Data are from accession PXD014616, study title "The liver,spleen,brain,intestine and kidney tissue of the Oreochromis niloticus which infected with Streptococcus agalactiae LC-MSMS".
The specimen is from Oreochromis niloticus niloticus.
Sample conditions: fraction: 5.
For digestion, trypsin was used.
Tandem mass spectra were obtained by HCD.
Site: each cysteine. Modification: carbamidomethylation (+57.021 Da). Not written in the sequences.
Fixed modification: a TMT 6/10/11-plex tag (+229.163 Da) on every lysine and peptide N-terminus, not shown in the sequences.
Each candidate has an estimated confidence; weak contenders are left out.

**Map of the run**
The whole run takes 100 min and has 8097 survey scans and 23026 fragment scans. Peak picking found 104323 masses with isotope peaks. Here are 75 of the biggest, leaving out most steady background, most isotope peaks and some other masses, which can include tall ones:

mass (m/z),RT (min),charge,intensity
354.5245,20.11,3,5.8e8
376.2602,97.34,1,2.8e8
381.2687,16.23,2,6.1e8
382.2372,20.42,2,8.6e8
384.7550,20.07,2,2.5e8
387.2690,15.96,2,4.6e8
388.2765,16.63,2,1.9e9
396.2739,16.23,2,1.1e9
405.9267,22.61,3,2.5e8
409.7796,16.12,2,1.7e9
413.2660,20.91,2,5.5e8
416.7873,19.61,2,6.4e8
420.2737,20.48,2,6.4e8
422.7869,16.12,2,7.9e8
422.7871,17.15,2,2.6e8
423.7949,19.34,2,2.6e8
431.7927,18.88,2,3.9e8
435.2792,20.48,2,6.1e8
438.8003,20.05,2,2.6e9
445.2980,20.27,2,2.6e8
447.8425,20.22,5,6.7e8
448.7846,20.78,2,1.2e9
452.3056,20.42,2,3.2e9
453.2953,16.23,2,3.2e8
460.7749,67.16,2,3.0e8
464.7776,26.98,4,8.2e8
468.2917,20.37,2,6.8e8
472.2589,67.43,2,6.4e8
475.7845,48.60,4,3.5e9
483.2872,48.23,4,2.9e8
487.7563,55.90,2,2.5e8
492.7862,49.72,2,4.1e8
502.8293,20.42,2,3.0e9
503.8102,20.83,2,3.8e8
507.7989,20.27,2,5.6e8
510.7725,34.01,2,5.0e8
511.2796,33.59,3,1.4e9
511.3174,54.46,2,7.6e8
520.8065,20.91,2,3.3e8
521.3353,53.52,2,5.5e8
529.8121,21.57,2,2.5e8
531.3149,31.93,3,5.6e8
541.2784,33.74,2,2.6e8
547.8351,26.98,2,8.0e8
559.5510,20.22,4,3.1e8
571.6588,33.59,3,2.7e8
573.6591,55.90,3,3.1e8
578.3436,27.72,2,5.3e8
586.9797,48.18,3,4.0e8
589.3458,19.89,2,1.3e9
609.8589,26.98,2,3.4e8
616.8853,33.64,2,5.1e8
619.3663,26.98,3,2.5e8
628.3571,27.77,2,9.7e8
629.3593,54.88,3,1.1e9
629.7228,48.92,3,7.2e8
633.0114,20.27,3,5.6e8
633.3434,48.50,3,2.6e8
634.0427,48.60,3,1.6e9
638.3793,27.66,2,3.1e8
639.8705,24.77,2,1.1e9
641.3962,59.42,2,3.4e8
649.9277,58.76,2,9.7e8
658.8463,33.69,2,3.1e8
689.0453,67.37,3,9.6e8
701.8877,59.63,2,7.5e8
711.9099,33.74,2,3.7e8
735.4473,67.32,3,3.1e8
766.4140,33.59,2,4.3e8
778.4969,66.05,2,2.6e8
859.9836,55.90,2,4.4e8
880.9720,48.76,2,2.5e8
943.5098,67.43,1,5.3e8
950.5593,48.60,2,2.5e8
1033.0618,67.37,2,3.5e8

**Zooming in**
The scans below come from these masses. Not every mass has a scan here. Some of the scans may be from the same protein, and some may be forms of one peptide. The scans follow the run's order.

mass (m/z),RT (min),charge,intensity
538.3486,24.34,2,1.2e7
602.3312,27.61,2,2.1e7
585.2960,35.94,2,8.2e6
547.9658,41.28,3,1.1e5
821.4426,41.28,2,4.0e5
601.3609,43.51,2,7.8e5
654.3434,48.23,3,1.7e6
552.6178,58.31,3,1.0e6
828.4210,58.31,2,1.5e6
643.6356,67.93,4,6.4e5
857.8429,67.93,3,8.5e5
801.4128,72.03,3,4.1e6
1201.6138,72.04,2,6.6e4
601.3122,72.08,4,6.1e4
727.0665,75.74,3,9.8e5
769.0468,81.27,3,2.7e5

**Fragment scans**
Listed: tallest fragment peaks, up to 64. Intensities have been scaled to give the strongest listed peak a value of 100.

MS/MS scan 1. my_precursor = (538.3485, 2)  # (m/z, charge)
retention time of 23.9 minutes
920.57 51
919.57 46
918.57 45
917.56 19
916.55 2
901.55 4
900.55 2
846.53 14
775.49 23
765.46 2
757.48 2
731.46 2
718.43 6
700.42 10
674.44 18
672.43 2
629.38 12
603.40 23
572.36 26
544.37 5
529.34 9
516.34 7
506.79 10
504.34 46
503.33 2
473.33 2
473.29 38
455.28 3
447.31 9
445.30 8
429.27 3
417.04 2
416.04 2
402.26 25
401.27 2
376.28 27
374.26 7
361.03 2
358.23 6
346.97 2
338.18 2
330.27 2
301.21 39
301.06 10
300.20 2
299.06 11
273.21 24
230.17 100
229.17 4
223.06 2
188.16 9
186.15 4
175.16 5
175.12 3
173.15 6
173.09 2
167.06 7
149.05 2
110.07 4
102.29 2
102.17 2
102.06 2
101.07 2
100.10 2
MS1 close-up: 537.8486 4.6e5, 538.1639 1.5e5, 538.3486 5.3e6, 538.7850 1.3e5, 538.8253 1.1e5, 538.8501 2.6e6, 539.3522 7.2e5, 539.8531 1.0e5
Top hit: ATAVGAK
Chance of being right: 99%
Ions assigned: whole tag 230.17, y3 504.34, b1 301.21, b3 473.29, y1 376.28, b4 572.36, b2 402.26, a1 273.21, y4 603.40, y6 775.49, y5 674.44, b5 629.38, b6 700.42, y2 447.31, precursor-H2O 2+ 529.34, a3 445.30, a2 374.26, a4 544.37, b3-H2O 455.28, int TA 173.09, a6 672.43, y6-H2O 757.48

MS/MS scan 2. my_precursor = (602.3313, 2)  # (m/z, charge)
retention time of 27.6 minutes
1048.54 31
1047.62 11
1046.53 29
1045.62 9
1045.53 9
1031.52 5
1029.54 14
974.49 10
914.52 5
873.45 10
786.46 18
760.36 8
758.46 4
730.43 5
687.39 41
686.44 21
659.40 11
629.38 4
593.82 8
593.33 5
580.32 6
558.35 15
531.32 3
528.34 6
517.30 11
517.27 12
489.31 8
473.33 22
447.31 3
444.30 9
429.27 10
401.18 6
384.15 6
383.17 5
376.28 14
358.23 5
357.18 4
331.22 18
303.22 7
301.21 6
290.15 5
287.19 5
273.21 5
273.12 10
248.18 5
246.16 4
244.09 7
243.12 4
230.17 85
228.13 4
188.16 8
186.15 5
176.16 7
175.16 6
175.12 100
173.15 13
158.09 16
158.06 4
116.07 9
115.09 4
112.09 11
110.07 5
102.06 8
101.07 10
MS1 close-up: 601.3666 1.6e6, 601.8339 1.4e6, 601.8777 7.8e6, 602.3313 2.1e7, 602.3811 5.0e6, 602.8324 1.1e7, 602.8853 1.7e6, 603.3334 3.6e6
Top hit: TLNEVQDR
Chance of being right: 99%
Ions assigned: y1 175.12, whole tag 230.17, b4 687.39, b1 331.22, b5 786.46, y1-NH3 158.09, b3 558.35, b7 1029.54, y4 517.27, immonium R-NH3 112.09, a4 659.40, immonium Q 101.07, y2-NH3 273.12, y7 873.45, b2 444.30, y6 760.36, immonium E 102.06, precursor-NH3 2+ 593.82, a1 303.22, y3-NH3 401.18, precursor-H2O 2+ 593.33, b6 914.52, y2 290.15, a5 758.46, int LNE 357.18
Likely interfering peptide: AGAVTTPK, charge 2, m/z 601.88; its peaks: b2 358.23, y1 376.28, b3 429.27, y2 473.33, b4 528.34, b5 629.38, b6 730.43

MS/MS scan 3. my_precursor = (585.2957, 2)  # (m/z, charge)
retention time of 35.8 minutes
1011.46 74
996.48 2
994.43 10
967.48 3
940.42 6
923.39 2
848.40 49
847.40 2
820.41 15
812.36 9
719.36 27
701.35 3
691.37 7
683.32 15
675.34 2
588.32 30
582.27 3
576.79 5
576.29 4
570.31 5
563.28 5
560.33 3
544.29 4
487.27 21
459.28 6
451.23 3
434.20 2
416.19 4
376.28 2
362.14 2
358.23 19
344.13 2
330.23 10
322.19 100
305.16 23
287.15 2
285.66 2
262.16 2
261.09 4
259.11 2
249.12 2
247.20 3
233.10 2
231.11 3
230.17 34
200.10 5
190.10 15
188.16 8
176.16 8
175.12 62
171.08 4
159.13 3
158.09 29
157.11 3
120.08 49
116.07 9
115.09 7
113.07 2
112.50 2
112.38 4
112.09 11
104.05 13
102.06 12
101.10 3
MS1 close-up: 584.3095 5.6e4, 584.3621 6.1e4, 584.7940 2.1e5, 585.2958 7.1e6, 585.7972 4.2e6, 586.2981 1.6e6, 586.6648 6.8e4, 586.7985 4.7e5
Top hit: QETMEFR
Chance of being right: 99%
Ions assigned: y2 322.19, y1 175.12, b5 848.40, immonium F 120.08, whole tag 230.17, b3 588.32, y1-NH3 158.09, b4 719.36, y2-NH3 305.16, b2 487.27, b1 358.23, a5 820.41, y5 683.32, immonium M 104.05, immonium E 102.06, immonium R-NH3 112.09, a1 330.23, y6 812.36, a4 691.37, a2 459.28, b3-H2O 570.31, precursor-NH3 2+ 576.79, precursor-H2O 2+ 576.29, int ME 261.09, a3 560.33, y1-H2O 157.11, b4-H2O 701.35, y4 582.27, y3 451.23, int TM 233.10, int ETM-H2O 344.13, y3-NH3 434.20, int ETM 362.14

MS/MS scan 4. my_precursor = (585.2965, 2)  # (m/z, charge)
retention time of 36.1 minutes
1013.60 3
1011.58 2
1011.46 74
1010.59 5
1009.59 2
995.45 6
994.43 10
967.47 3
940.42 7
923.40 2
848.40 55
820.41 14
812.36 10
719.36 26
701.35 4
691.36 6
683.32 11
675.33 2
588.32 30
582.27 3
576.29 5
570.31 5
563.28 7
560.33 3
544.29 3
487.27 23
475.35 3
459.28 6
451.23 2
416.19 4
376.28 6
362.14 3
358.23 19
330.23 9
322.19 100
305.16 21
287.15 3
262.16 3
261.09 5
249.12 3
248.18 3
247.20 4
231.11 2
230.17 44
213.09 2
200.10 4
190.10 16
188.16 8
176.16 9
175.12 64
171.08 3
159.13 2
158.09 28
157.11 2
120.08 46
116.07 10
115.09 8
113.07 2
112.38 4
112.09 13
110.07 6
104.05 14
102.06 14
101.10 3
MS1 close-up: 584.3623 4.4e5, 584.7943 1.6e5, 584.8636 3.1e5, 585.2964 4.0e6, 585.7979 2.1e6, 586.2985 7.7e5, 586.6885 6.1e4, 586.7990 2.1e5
The same precursor as scan 3 and at about the same time. Shared peaks include scan 3's b4, b5, y1, y2, y3, y4, y5 and y6.
Top hit: QETMEFR
Chance of being right: 99%
Ions assigned: y2 322.19, y1 175.12, b5 848.40, immonium F 120.08, whole tag 230.17, b3 588.32, y1-NH3 158.09, b4 719.36, b2 487.27, y2-NH3 305.16, b1 358.23, a5 820.41, immonium M 104.05, immonium E 102.06, immonium R-NH3 112.09, y5 683.32, y6 812.36, a1 330.23, a2 459.28, a4 691.36, precursor-H2O 2+ 576.29, int ME 261.09, b3-H2O 570.31, b4-H2O 701.35, y4 582.27, int ETM 362.14, a3 560.33, y3 451.23, y1-H2O 157.11

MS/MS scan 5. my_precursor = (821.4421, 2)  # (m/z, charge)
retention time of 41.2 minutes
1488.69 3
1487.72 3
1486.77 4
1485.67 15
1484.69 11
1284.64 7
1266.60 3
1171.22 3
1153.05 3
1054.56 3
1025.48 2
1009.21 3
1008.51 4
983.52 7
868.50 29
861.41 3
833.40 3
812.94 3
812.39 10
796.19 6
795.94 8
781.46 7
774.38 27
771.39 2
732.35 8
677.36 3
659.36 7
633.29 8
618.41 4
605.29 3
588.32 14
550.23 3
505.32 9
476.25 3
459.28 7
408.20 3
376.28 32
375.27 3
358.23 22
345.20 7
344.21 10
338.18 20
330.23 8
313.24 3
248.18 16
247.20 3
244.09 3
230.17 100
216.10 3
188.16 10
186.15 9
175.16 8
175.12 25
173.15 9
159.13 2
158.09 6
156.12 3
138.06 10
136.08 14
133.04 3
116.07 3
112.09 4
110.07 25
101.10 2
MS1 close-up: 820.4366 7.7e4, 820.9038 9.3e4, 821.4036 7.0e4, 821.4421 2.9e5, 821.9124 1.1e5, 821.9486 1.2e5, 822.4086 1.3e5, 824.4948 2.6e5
Top hit: QTEAN(+0.98)SYLEK
Chance of being right: 99%
Ions assigned: whole tag 230.17, y1 376.28, y5 868.50, b5 774.38, b1 358.23, immonium Y 136.08, b3 588.32, y2 505.32, a1 330.23, b2 459.28, y9 1284.64, b4 659.36, y4 781.46, y6 983.52, y3 618.41, y7 1054.56, b6 861.41, b9 1266.60, precursor-NH3 2+ 812.94

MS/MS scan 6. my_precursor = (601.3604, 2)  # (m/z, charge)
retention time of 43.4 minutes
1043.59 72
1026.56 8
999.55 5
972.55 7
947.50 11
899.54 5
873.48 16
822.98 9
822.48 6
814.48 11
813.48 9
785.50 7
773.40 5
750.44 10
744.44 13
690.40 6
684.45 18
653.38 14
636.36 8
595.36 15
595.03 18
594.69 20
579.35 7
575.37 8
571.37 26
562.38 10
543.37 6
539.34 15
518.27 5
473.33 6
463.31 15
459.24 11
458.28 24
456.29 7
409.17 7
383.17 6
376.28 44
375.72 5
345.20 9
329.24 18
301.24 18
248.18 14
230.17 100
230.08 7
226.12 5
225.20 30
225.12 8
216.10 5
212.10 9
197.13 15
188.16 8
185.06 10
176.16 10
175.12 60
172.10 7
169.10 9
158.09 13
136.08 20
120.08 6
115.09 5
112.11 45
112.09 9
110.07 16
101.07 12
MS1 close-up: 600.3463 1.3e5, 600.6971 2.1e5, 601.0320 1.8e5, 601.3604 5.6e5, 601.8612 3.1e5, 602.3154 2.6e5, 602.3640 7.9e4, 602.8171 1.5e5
Top hit: VEILTNQR
Chance of being right: 99%
Ions assigned: whole tag 230.17, y1 175.12, b3 571.37, b2 458.28, b1 329.24, a1 301.24, b4 684.45, y7 873.48, y6 744.44, y1-NH3 158.09, immonium Q 101.07, immonium R-NH3 112.09, b5 785.50, a3 543.37, y4 518.27, b6 899.54

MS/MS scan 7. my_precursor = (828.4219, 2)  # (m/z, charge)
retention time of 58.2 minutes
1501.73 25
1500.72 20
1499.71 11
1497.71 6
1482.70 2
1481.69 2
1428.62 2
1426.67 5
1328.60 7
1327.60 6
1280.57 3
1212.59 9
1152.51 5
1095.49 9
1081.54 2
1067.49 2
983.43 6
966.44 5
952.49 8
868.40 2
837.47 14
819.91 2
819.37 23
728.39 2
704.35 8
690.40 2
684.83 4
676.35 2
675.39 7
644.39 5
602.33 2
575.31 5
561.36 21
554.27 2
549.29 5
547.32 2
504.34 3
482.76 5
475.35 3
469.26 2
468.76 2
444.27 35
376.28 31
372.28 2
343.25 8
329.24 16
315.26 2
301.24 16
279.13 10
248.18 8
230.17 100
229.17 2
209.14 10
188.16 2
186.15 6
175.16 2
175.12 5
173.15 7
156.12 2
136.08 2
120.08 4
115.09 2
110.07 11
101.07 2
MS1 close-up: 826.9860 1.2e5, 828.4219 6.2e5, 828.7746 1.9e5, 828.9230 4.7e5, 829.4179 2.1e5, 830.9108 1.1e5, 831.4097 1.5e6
Top hit: VDMEDFEGQK
Chance of being right: 99%
Ions assigned: whole tag 230.17, b2 444.27, y1 376.28, b5 819.37, y3 561.36, b1 329.24, a1 301.24, y5 837.47, b7 1095.49, y8 1212.59, b4 704.35, y6 952.49, y9 iso1 1328.60, y9 1327.60, b8 1152.51, b3 575.31, b6 966.44, immonium F 120.08, y2 504.34, b9 1280.57, precursor-NH3 2+ 819.91, a3 547.32, y7 1081.54, a7 1067.49, a4 676.35, y4 690.40, immonium Q 101.07

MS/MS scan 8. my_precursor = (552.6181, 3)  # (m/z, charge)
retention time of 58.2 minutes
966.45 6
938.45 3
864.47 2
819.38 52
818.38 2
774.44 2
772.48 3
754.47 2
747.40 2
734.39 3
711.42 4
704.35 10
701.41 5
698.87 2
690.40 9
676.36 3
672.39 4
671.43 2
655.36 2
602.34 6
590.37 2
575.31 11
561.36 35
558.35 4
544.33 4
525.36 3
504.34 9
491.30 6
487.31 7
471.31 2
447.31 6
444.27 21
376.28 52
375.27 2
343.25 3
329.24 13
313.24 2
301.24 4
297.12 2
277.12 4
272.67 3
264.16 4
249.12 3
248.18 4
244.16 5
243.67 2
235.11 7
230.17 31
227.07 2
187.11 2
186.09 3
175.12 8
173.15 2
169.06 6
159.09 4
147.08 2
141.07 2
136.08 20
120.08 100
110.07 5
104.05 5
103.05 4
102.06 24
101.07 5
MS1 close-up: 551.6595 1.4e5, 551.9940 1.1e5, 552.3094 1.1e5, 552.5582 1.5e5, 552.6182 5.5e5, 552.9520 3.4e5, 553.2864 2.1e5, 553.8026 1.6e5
The same neutral mass as scan 7, in a different charge state and at about the same time. The peaks in common include scan 7's b3, b4, b5, b6, y1, y2, y3 and y4.
Top hit: VDMEDFEGQK
Chance of being right: 99%
Ions assigned: immonium F 120.08, b5 819.38, y1 376.28, y3 561.36, whole tag 230.17, immonium E 102.06, b2 444.27, b1 329.24, b3 575.31, b4 704.35, y2 504.34, y4 690.40, y2-NH3 487.31, b6 966.45, y2-NH3 2+ 244.16, immonium M 104.05, immonium Q 101.07, a1 301.24, y4-H2O 672.39, y3-NH3 544.33, int FE 277.12, int GQ 186.09, a4 676.36, int FE-CO 249.12, y3-NH3 2+ 272.67, a6 938.45

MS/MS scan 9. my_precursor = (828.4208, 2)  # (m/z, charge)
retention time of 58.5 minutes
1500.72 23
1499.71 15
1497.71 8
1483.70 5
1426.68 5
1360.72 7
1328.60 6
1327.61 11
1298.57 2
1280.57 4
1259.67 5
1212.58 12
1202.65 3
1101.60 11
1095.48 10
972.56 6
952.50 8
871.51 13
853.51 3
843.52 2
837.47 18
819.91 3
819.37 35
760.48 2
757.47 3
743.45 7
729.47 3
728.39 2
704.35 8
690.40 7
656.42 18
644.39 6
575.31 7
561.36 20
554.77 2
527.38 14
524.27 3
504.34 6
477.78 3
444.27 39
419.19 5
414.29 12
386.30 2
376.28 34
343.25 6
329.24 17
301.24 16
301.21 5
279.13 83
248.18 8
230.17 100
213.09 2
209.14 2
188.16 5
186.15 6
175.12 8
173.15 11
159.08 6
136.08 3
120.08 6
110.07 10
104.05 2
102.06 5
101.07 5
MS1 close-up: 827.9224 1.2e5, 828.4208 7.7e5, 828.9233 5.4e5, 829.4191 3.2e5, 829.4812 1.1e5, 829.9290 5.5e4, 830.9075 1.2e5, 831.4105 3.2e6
Same precursor as scan 7 and at about the same time. The peaks in common include scan 7's y1, y2, y3, y4, y5, y6, y8 and y9.
Top hit: VDMEDFEGQK
Chance of being right: 99%
Ions assigned: whole tag 230.17, b2 444.27, b5 819.37, y1 376.28, y3 561.36, y5 837.47, b1 329.24, a1 301.24, y8 1212.58, y9 1327.61, b7 1095.48, y6 952.50, b4 704.35, y4 690.40, b3 575.31, immonium F 120.08, y2 504.34, immonium E 102.06, immonium Q 101.07, b9 1280.57, precursor-NH3 2+ 819.91, immonium M 104.05

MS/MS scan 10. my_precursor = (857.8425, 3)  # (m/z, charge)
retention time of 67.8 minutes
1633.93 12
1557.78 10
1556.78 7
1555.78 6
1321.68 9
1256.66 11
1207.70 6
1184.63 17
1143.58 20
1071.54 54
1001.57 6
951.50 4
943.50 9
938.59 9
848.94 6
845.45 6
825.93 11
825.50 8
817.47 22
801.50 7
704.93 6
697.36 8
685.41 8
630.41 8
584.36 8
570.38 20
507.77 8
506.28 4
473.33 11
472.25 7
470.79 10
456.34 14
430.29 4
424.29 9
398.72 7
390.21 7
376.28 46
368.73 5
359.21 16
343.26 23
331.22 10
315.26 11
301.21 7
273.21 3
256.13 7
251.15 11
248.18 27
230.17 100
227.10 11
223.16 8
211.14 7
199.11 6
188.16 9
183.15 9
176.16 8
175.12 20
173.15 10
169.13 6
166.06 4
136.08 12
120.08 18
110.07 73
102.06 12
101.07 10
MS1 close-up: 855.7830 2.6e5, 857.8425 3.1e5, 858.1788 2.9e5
Top hit: ILNPSAIPEGQFIDNKK
Chance of being right: 90%
Ions assigned: whole tag 230.17, y1 376.28, b1 343.26, y10 2+ 817.47, b3 570.38, immonium F 120.08, b2 456.34, immonium E 102.06, y10 1633.93, a1 315.26, immonium Q 101.07, y3 2+ 424.29, b7 938.59, b6 825.50, int PSA 256.13, y14 2+ 1001.57

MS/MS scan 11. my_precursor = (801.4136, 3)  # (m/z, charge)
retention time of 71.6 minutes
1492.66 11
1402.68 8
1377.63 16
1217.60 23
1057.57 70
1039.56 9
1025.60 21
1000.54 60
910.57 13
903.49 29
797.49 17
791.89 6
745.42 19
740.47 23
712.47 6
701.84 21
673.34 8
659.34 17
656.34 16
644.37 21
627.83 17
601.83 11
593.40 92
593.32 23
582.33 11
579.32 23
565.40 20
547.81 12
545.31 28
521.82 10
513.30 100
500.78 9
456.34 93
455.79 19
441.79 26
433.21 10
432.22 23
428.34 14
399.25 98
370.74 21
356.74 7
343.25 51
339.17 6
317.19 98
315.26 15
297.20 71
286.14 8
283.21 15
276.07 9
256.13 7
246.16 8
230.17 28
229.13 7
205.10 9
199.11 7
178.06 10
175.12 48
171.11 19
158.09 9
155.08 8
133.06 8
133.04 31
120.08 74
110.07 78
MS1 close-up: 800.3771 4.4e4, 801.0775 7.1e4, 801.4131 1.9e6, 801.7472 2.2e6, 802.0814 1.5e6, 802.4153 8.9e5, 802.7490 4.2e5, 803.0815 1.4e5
Top hit: LIHFGLDCCGPTGTVIDAAR
Chance of being right: 99%
Ions assigned: b7 2+ 513.30, y3 317.19, b5 2+ 399.25, b2 456.34, b3 593.40, immonium H 110.07, immonium F 120.08, b3 2+ 297.20, y11 1057.57, y10 1000.54, b1 343.25, y1 175.12, immonium C(cam) 133.04, y9 903.49, whole tag 230.17, y5 545.31, b4 740.47, y4 432.22, b8 2+ 593.32, y12 1217.60, b7 1025.60, b10 2+ 701.84, b4 2+ 370.74, y6 644.37, a3 565.40, y7 745.42, b6 2+ 455.79, int GL 171.11, b5 797.49, y13 1377.63, a1 315.26, a2 428.34, b6 910.57, y14 1492.66, int FGLD 433.21, y10 2+ 500.78, y1-NH3 158.09, int FG 205.10, int DC 276.07, y11-H2O 1039.56, y2 246.16, b9 2+ 673.34, int GLD 286.14, int GP 155.08, b10 1402.68, y2-NH3 229.13, int GPT 256.13, int PT 199.11, a4 712.47, b12-H2O 2+ 791.89

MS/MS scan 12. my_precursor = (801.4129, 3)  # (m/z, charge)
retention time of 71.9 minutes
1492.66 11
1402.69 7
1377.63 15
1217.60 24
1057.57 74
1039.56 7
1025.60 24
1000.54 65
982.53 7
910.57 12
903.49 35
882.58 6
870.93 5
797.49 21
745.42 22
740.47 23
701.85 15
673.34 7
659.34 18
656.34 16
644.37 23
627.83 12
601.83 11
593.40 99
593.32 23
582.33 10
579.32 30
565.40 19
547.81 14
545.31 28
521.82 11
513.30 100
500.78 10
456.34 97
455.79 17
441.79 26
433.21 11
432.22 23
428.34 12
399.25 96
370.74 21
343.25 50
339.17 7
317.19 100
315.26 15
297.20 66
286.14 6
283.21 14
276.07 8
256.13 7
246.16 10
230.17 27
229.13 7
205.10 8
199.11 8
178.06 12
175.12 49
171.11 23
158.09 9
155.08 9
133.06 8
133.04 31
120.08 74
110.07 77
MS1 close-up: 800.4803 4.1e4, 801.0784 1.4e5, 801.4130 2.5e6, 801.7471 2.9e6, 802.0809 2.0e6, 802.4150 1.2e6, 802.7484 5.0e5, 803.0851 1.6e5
Same precursor as scan 11 and at about the same time. Shared peaks include that scan's y7, y9, y10, y10 2+, y11, y12, y13 and y14.
Top hit: LIHFGLDCCGPTGTVIDAAR
Chance of being right: 99%
Ions assigned: y3 317.19, b7 2+ 513.30, b3 593.40, b2 456.34, b5 2+ 399.25, immonium H 110.07, immonium F 120.08, y11 1057.57, b3 2+ 297.20, y10 1000.54, b1 343.25, y1 175.12, y9 903.49, immonium C(cam) 133.04, y5 545.31, whole tag 230.17, b7 1025.60, y12 1217.60, y4 432.22, int GL 171.11, b4 740.47, b8 2+ 593.32, y6 644.37, y7 745.42, b4 2+ 370.74, b5 797.49, a3 565.40, b6 2+ 455.79, a1 315.26, b10 2+ 701.85, y13 1377.63, b6 910.57, a2 428.34, int FGLD 433.21, y14 1492.66, y2 246.16, y10 2+ 500.78, y1-NH3 158.09, int GP 155.08, int PT 199.11, int DC 276.07, int FG 205.10, b10 1402.69, y10-H2O 982.53, y2-NH3 229.13, y11-H2O 1039.56, int GPT 256.13, b9 2+ 673.34, a6 882.58, int GLD 286.14, b14-H2O 2+ 870.93

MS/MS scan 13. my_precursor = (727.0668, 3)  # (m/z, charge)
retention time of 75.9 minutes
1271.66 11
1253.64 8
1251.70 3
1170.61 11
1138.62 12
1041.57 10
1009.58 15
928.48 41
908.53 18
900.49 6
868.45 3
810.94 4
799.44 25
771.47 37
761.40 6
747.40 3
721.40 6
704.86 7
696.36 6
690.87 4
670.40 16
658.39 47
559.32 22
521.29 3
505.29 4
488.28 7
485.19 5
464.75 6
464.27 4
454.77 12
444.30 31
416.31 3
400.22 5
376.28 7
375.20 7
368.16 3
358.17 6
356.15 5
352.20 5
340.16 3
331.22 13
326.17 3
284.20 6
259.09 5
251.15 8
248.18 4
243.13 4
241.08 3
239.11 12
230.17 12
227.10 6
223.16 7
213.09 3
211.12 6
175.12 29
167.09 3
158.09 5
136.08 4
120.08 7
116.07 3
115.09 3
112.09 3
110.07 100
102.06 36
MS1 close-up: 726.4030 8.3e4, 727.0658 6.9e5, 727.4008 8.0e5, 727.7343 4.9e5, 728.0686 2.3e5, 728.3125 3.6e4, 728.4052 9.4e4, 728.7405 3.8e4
Top hit: TLPEEEIETHLVAIAER
Chance of being right: 99%
Ions assigned: immonium H 110.07, y6 658.39, b6 928.48, y7 771.47, immonium E 102.06, b2 444.30, y1 175.12, b5 799.44, y5 559.32, y8 908.53, b4 670.40, y9 1009.58, b1 331.22, y10 1138.62, whole tag 230.17, int TH 239.11, y8 2+ 454.77, b9 1271.66, b8 1170.61, b7 1041.57, int HL 251.15, b9-H2O 1253.64, b10 2+ 704.86, int HL-CO 223.16, y4 488.28, y3 375.20, b11 2+ 761.40, a6 900.49, int PE 227.10, int TH-CO 211.12, y3-NH3 358.17, int LVA 284.20, precursor-NH3 3+ 721.40, int PEE 356.15, y1-NH3 158.09, int PEEE 485.19, int THL 352.20, int EE 259.09, y9 2+ 505.29, int EI 243.13, b12 2+ 810.94, a2 416.31, immonium R-NH3 112.09, y15 2+ 868.45, int ETH 368.16, int EE-H2O 241.08, y11 1251.70

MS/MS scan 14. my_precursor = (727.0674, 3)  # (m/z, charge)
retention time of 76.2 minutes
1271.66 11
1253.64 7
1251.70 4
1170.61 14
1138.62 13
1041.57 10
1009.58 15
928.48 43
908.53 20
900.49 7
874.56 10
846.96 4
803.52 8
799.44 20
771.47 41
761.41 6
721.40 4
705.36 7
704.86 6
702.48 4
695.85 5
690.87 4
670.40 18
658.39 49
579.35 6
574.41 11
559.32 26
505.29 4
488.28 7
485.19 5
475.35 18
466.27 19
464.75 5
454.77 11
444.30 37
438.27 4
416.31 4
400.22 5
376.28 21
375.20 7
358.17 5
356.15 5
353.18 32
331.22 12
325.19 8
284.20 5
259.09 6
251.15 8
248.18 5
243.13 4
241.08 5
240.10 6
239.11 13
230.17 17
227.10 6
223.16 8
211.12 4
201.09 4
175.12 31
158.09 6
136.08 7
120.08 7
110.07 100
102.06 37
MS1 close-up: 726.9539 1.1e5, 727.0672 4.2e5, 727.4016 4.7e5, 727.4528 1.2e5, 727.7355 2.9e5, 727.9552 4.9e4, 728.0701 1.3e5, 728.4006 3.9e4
The same precursor as scan 13 and at about the same time. Recurring here: that scan's y6, y7, y8, y8 2+, y9, y9 2+, y10 and y11.
Top hit: TLPEEEIETHLVAIAER
Chance of being right: 99%
Ions assigned: immonium H 110.07, y6 658.39, b6 928.48, y7 771.47, immonium E 102.06, b2 444.30, y1 175.12, y5 559.32, b5 799.44, y8 908.53, b4 670.40, whole tag 230.17, y9 1009.58, b8 1170.61, int TH 239.11, y10 1138.62, b1 331.22, y8 2+ 454.77, b9 1271.66, b7 1041.57, int HL-CO 223.16, int HL 251.15, b10 2+ iso1 705.36, y4 488.28, b9-H2O 1253.64, a6 900.49, y3 375.20, int PE 227.10, b11 2+ 761.41, int EE 259.09, y1-NH3 158.09, b10 2+ 704.86, int PEE 356.15, int LVA 284.20, y3-NH3 358.17, int PEEE 485.19, int EE-H2O 241.08, b10-H2O 2+ 695.85, precursor-NH3 3+ 721.40, y9 2+ 505.29, int TH-CO 211.12, a2 416.31, int AE 201.09, int EI 243.13, y11 1251.70

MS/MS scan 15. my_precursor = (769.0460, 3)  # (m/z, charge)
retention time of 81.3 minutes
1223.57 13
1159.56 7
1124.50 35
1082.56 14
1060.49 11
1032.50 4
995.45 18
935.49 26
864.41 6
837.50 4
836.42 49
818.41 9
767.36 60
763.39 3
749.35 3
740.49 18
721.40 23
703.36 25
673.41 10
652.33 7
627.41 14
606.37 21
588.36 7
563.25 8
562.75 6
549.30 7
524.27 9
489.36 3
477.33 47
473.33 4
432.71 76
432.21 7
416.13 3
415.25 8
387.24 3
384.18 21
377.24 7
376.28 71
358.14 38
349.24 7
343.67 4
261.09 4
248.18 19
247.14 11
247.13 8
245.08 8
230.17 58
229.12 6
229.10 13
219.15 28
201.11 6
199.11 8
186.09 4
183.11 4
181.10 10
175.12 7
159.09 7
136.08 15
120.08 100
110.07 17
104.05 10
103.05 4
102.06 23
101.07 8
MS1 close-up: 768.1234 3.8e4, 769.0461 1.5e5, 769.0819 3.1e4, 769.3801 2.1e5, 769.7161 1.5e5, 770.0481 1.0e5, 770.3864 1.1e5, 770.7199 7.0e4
Top hit: FM(+15.99)QDPMEVFVDDETK
Chance of being right: 99%
Ions assigned: immonium F 120.08, y1 376.28, b4 767.36, whole tag 230.17, y5 836.42, y2 477.33, int PME 358.14, b7 1124.50, int VF-CO 219.15, y6 935.49, b4-CH4SO 703.36, immonium E 102.06, y4 721.40, y3 606.37, b6 995.45, y7 1082.56, b8 1223.57, int PM 229.10, int VF 247.14, b7-CH4SO 1060.49, immonium M 104.05, y5-H2O 818.41, b2 524.27, int DE 245.08, immonium Q 101.07, y3-H2O 588.36, a1 349.24, b1 377.24, b8-CH4SO 1159.56, b3 652.33, int EV 229.12, int PM-CO 201.11, b5 864.41, int ME 261.09, b4-H2O 749.35

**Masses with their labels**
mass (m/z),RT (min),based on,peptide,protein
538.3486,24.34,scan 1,ATAVGAK,psma6l
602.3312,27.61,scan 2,TLNEVQDR,a variant or close relative of DDX39A
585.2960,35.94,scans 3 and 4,QETMEFR,DES
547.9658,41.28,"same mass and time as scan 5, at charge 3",QTEAN(+0.98)SYLEK,psma6l
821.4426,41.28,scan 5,QTEAN(+0.98)SYLEK,psma6l
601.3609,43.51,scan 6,VEILTNQR,DES
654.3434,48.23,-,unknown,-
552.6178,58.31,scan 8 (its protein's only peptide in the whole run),VDMEDFEGQK,MFAP4 (rests on one peptide)
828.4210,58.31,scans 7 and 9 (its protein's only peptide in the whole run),VDMEDFEGQK,MFAP4 (rests on one peptide)
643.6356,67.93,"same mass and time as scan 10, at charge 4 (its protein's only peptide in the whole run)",ILNPSAIPEGQFIDNKK,MYH6 (rests on one peptide)
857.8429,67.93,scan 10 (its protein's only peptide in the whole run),ILNPSAIPEGQFIDNKK,MYH6 (rests on one peptide)
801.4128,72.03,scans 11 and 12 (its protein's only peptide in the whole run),LIHFGLDCCGPTGTVIDAAR,Tetraspanin (I3JUF0) (rests on one peptide)
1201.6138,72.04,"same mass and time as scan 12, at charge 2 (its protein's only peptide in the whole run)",LIHFGLDCCGPTGTVIDAAR,Tetraspanin (I3JUF0) (rests on one peptide)
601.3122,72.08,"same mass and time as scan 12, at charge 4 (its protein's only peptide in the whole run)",LIHFGLDCCGPTGTVIDAAR,Tetraspanin (I3JUF0) (rests on one peptide)
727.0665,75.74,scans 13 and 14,TLPEEEIETHLVAIAER,psma6l
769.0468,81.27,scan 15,FM(+15.99)QDPMEVFVDDETK,DDX39A

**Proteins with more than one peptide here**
- Scans 1, 5, 13 and 14: 3 peptides of Proteasome subunit alpha type (psma6l, I3KIK7). These scans cover residues 165-181 and 229-245 of its 246 residues.
- Scans 2 and 15: 2 peptides of RNA helicase (DDX39A, A0A669EAW7) or of its close relatives.
- Scans 3, 4 and 6: 2 peptides of Desmin b (DES, A0A669CID6). These scans cover residues 189-196 and 342-348 of its 497 residues.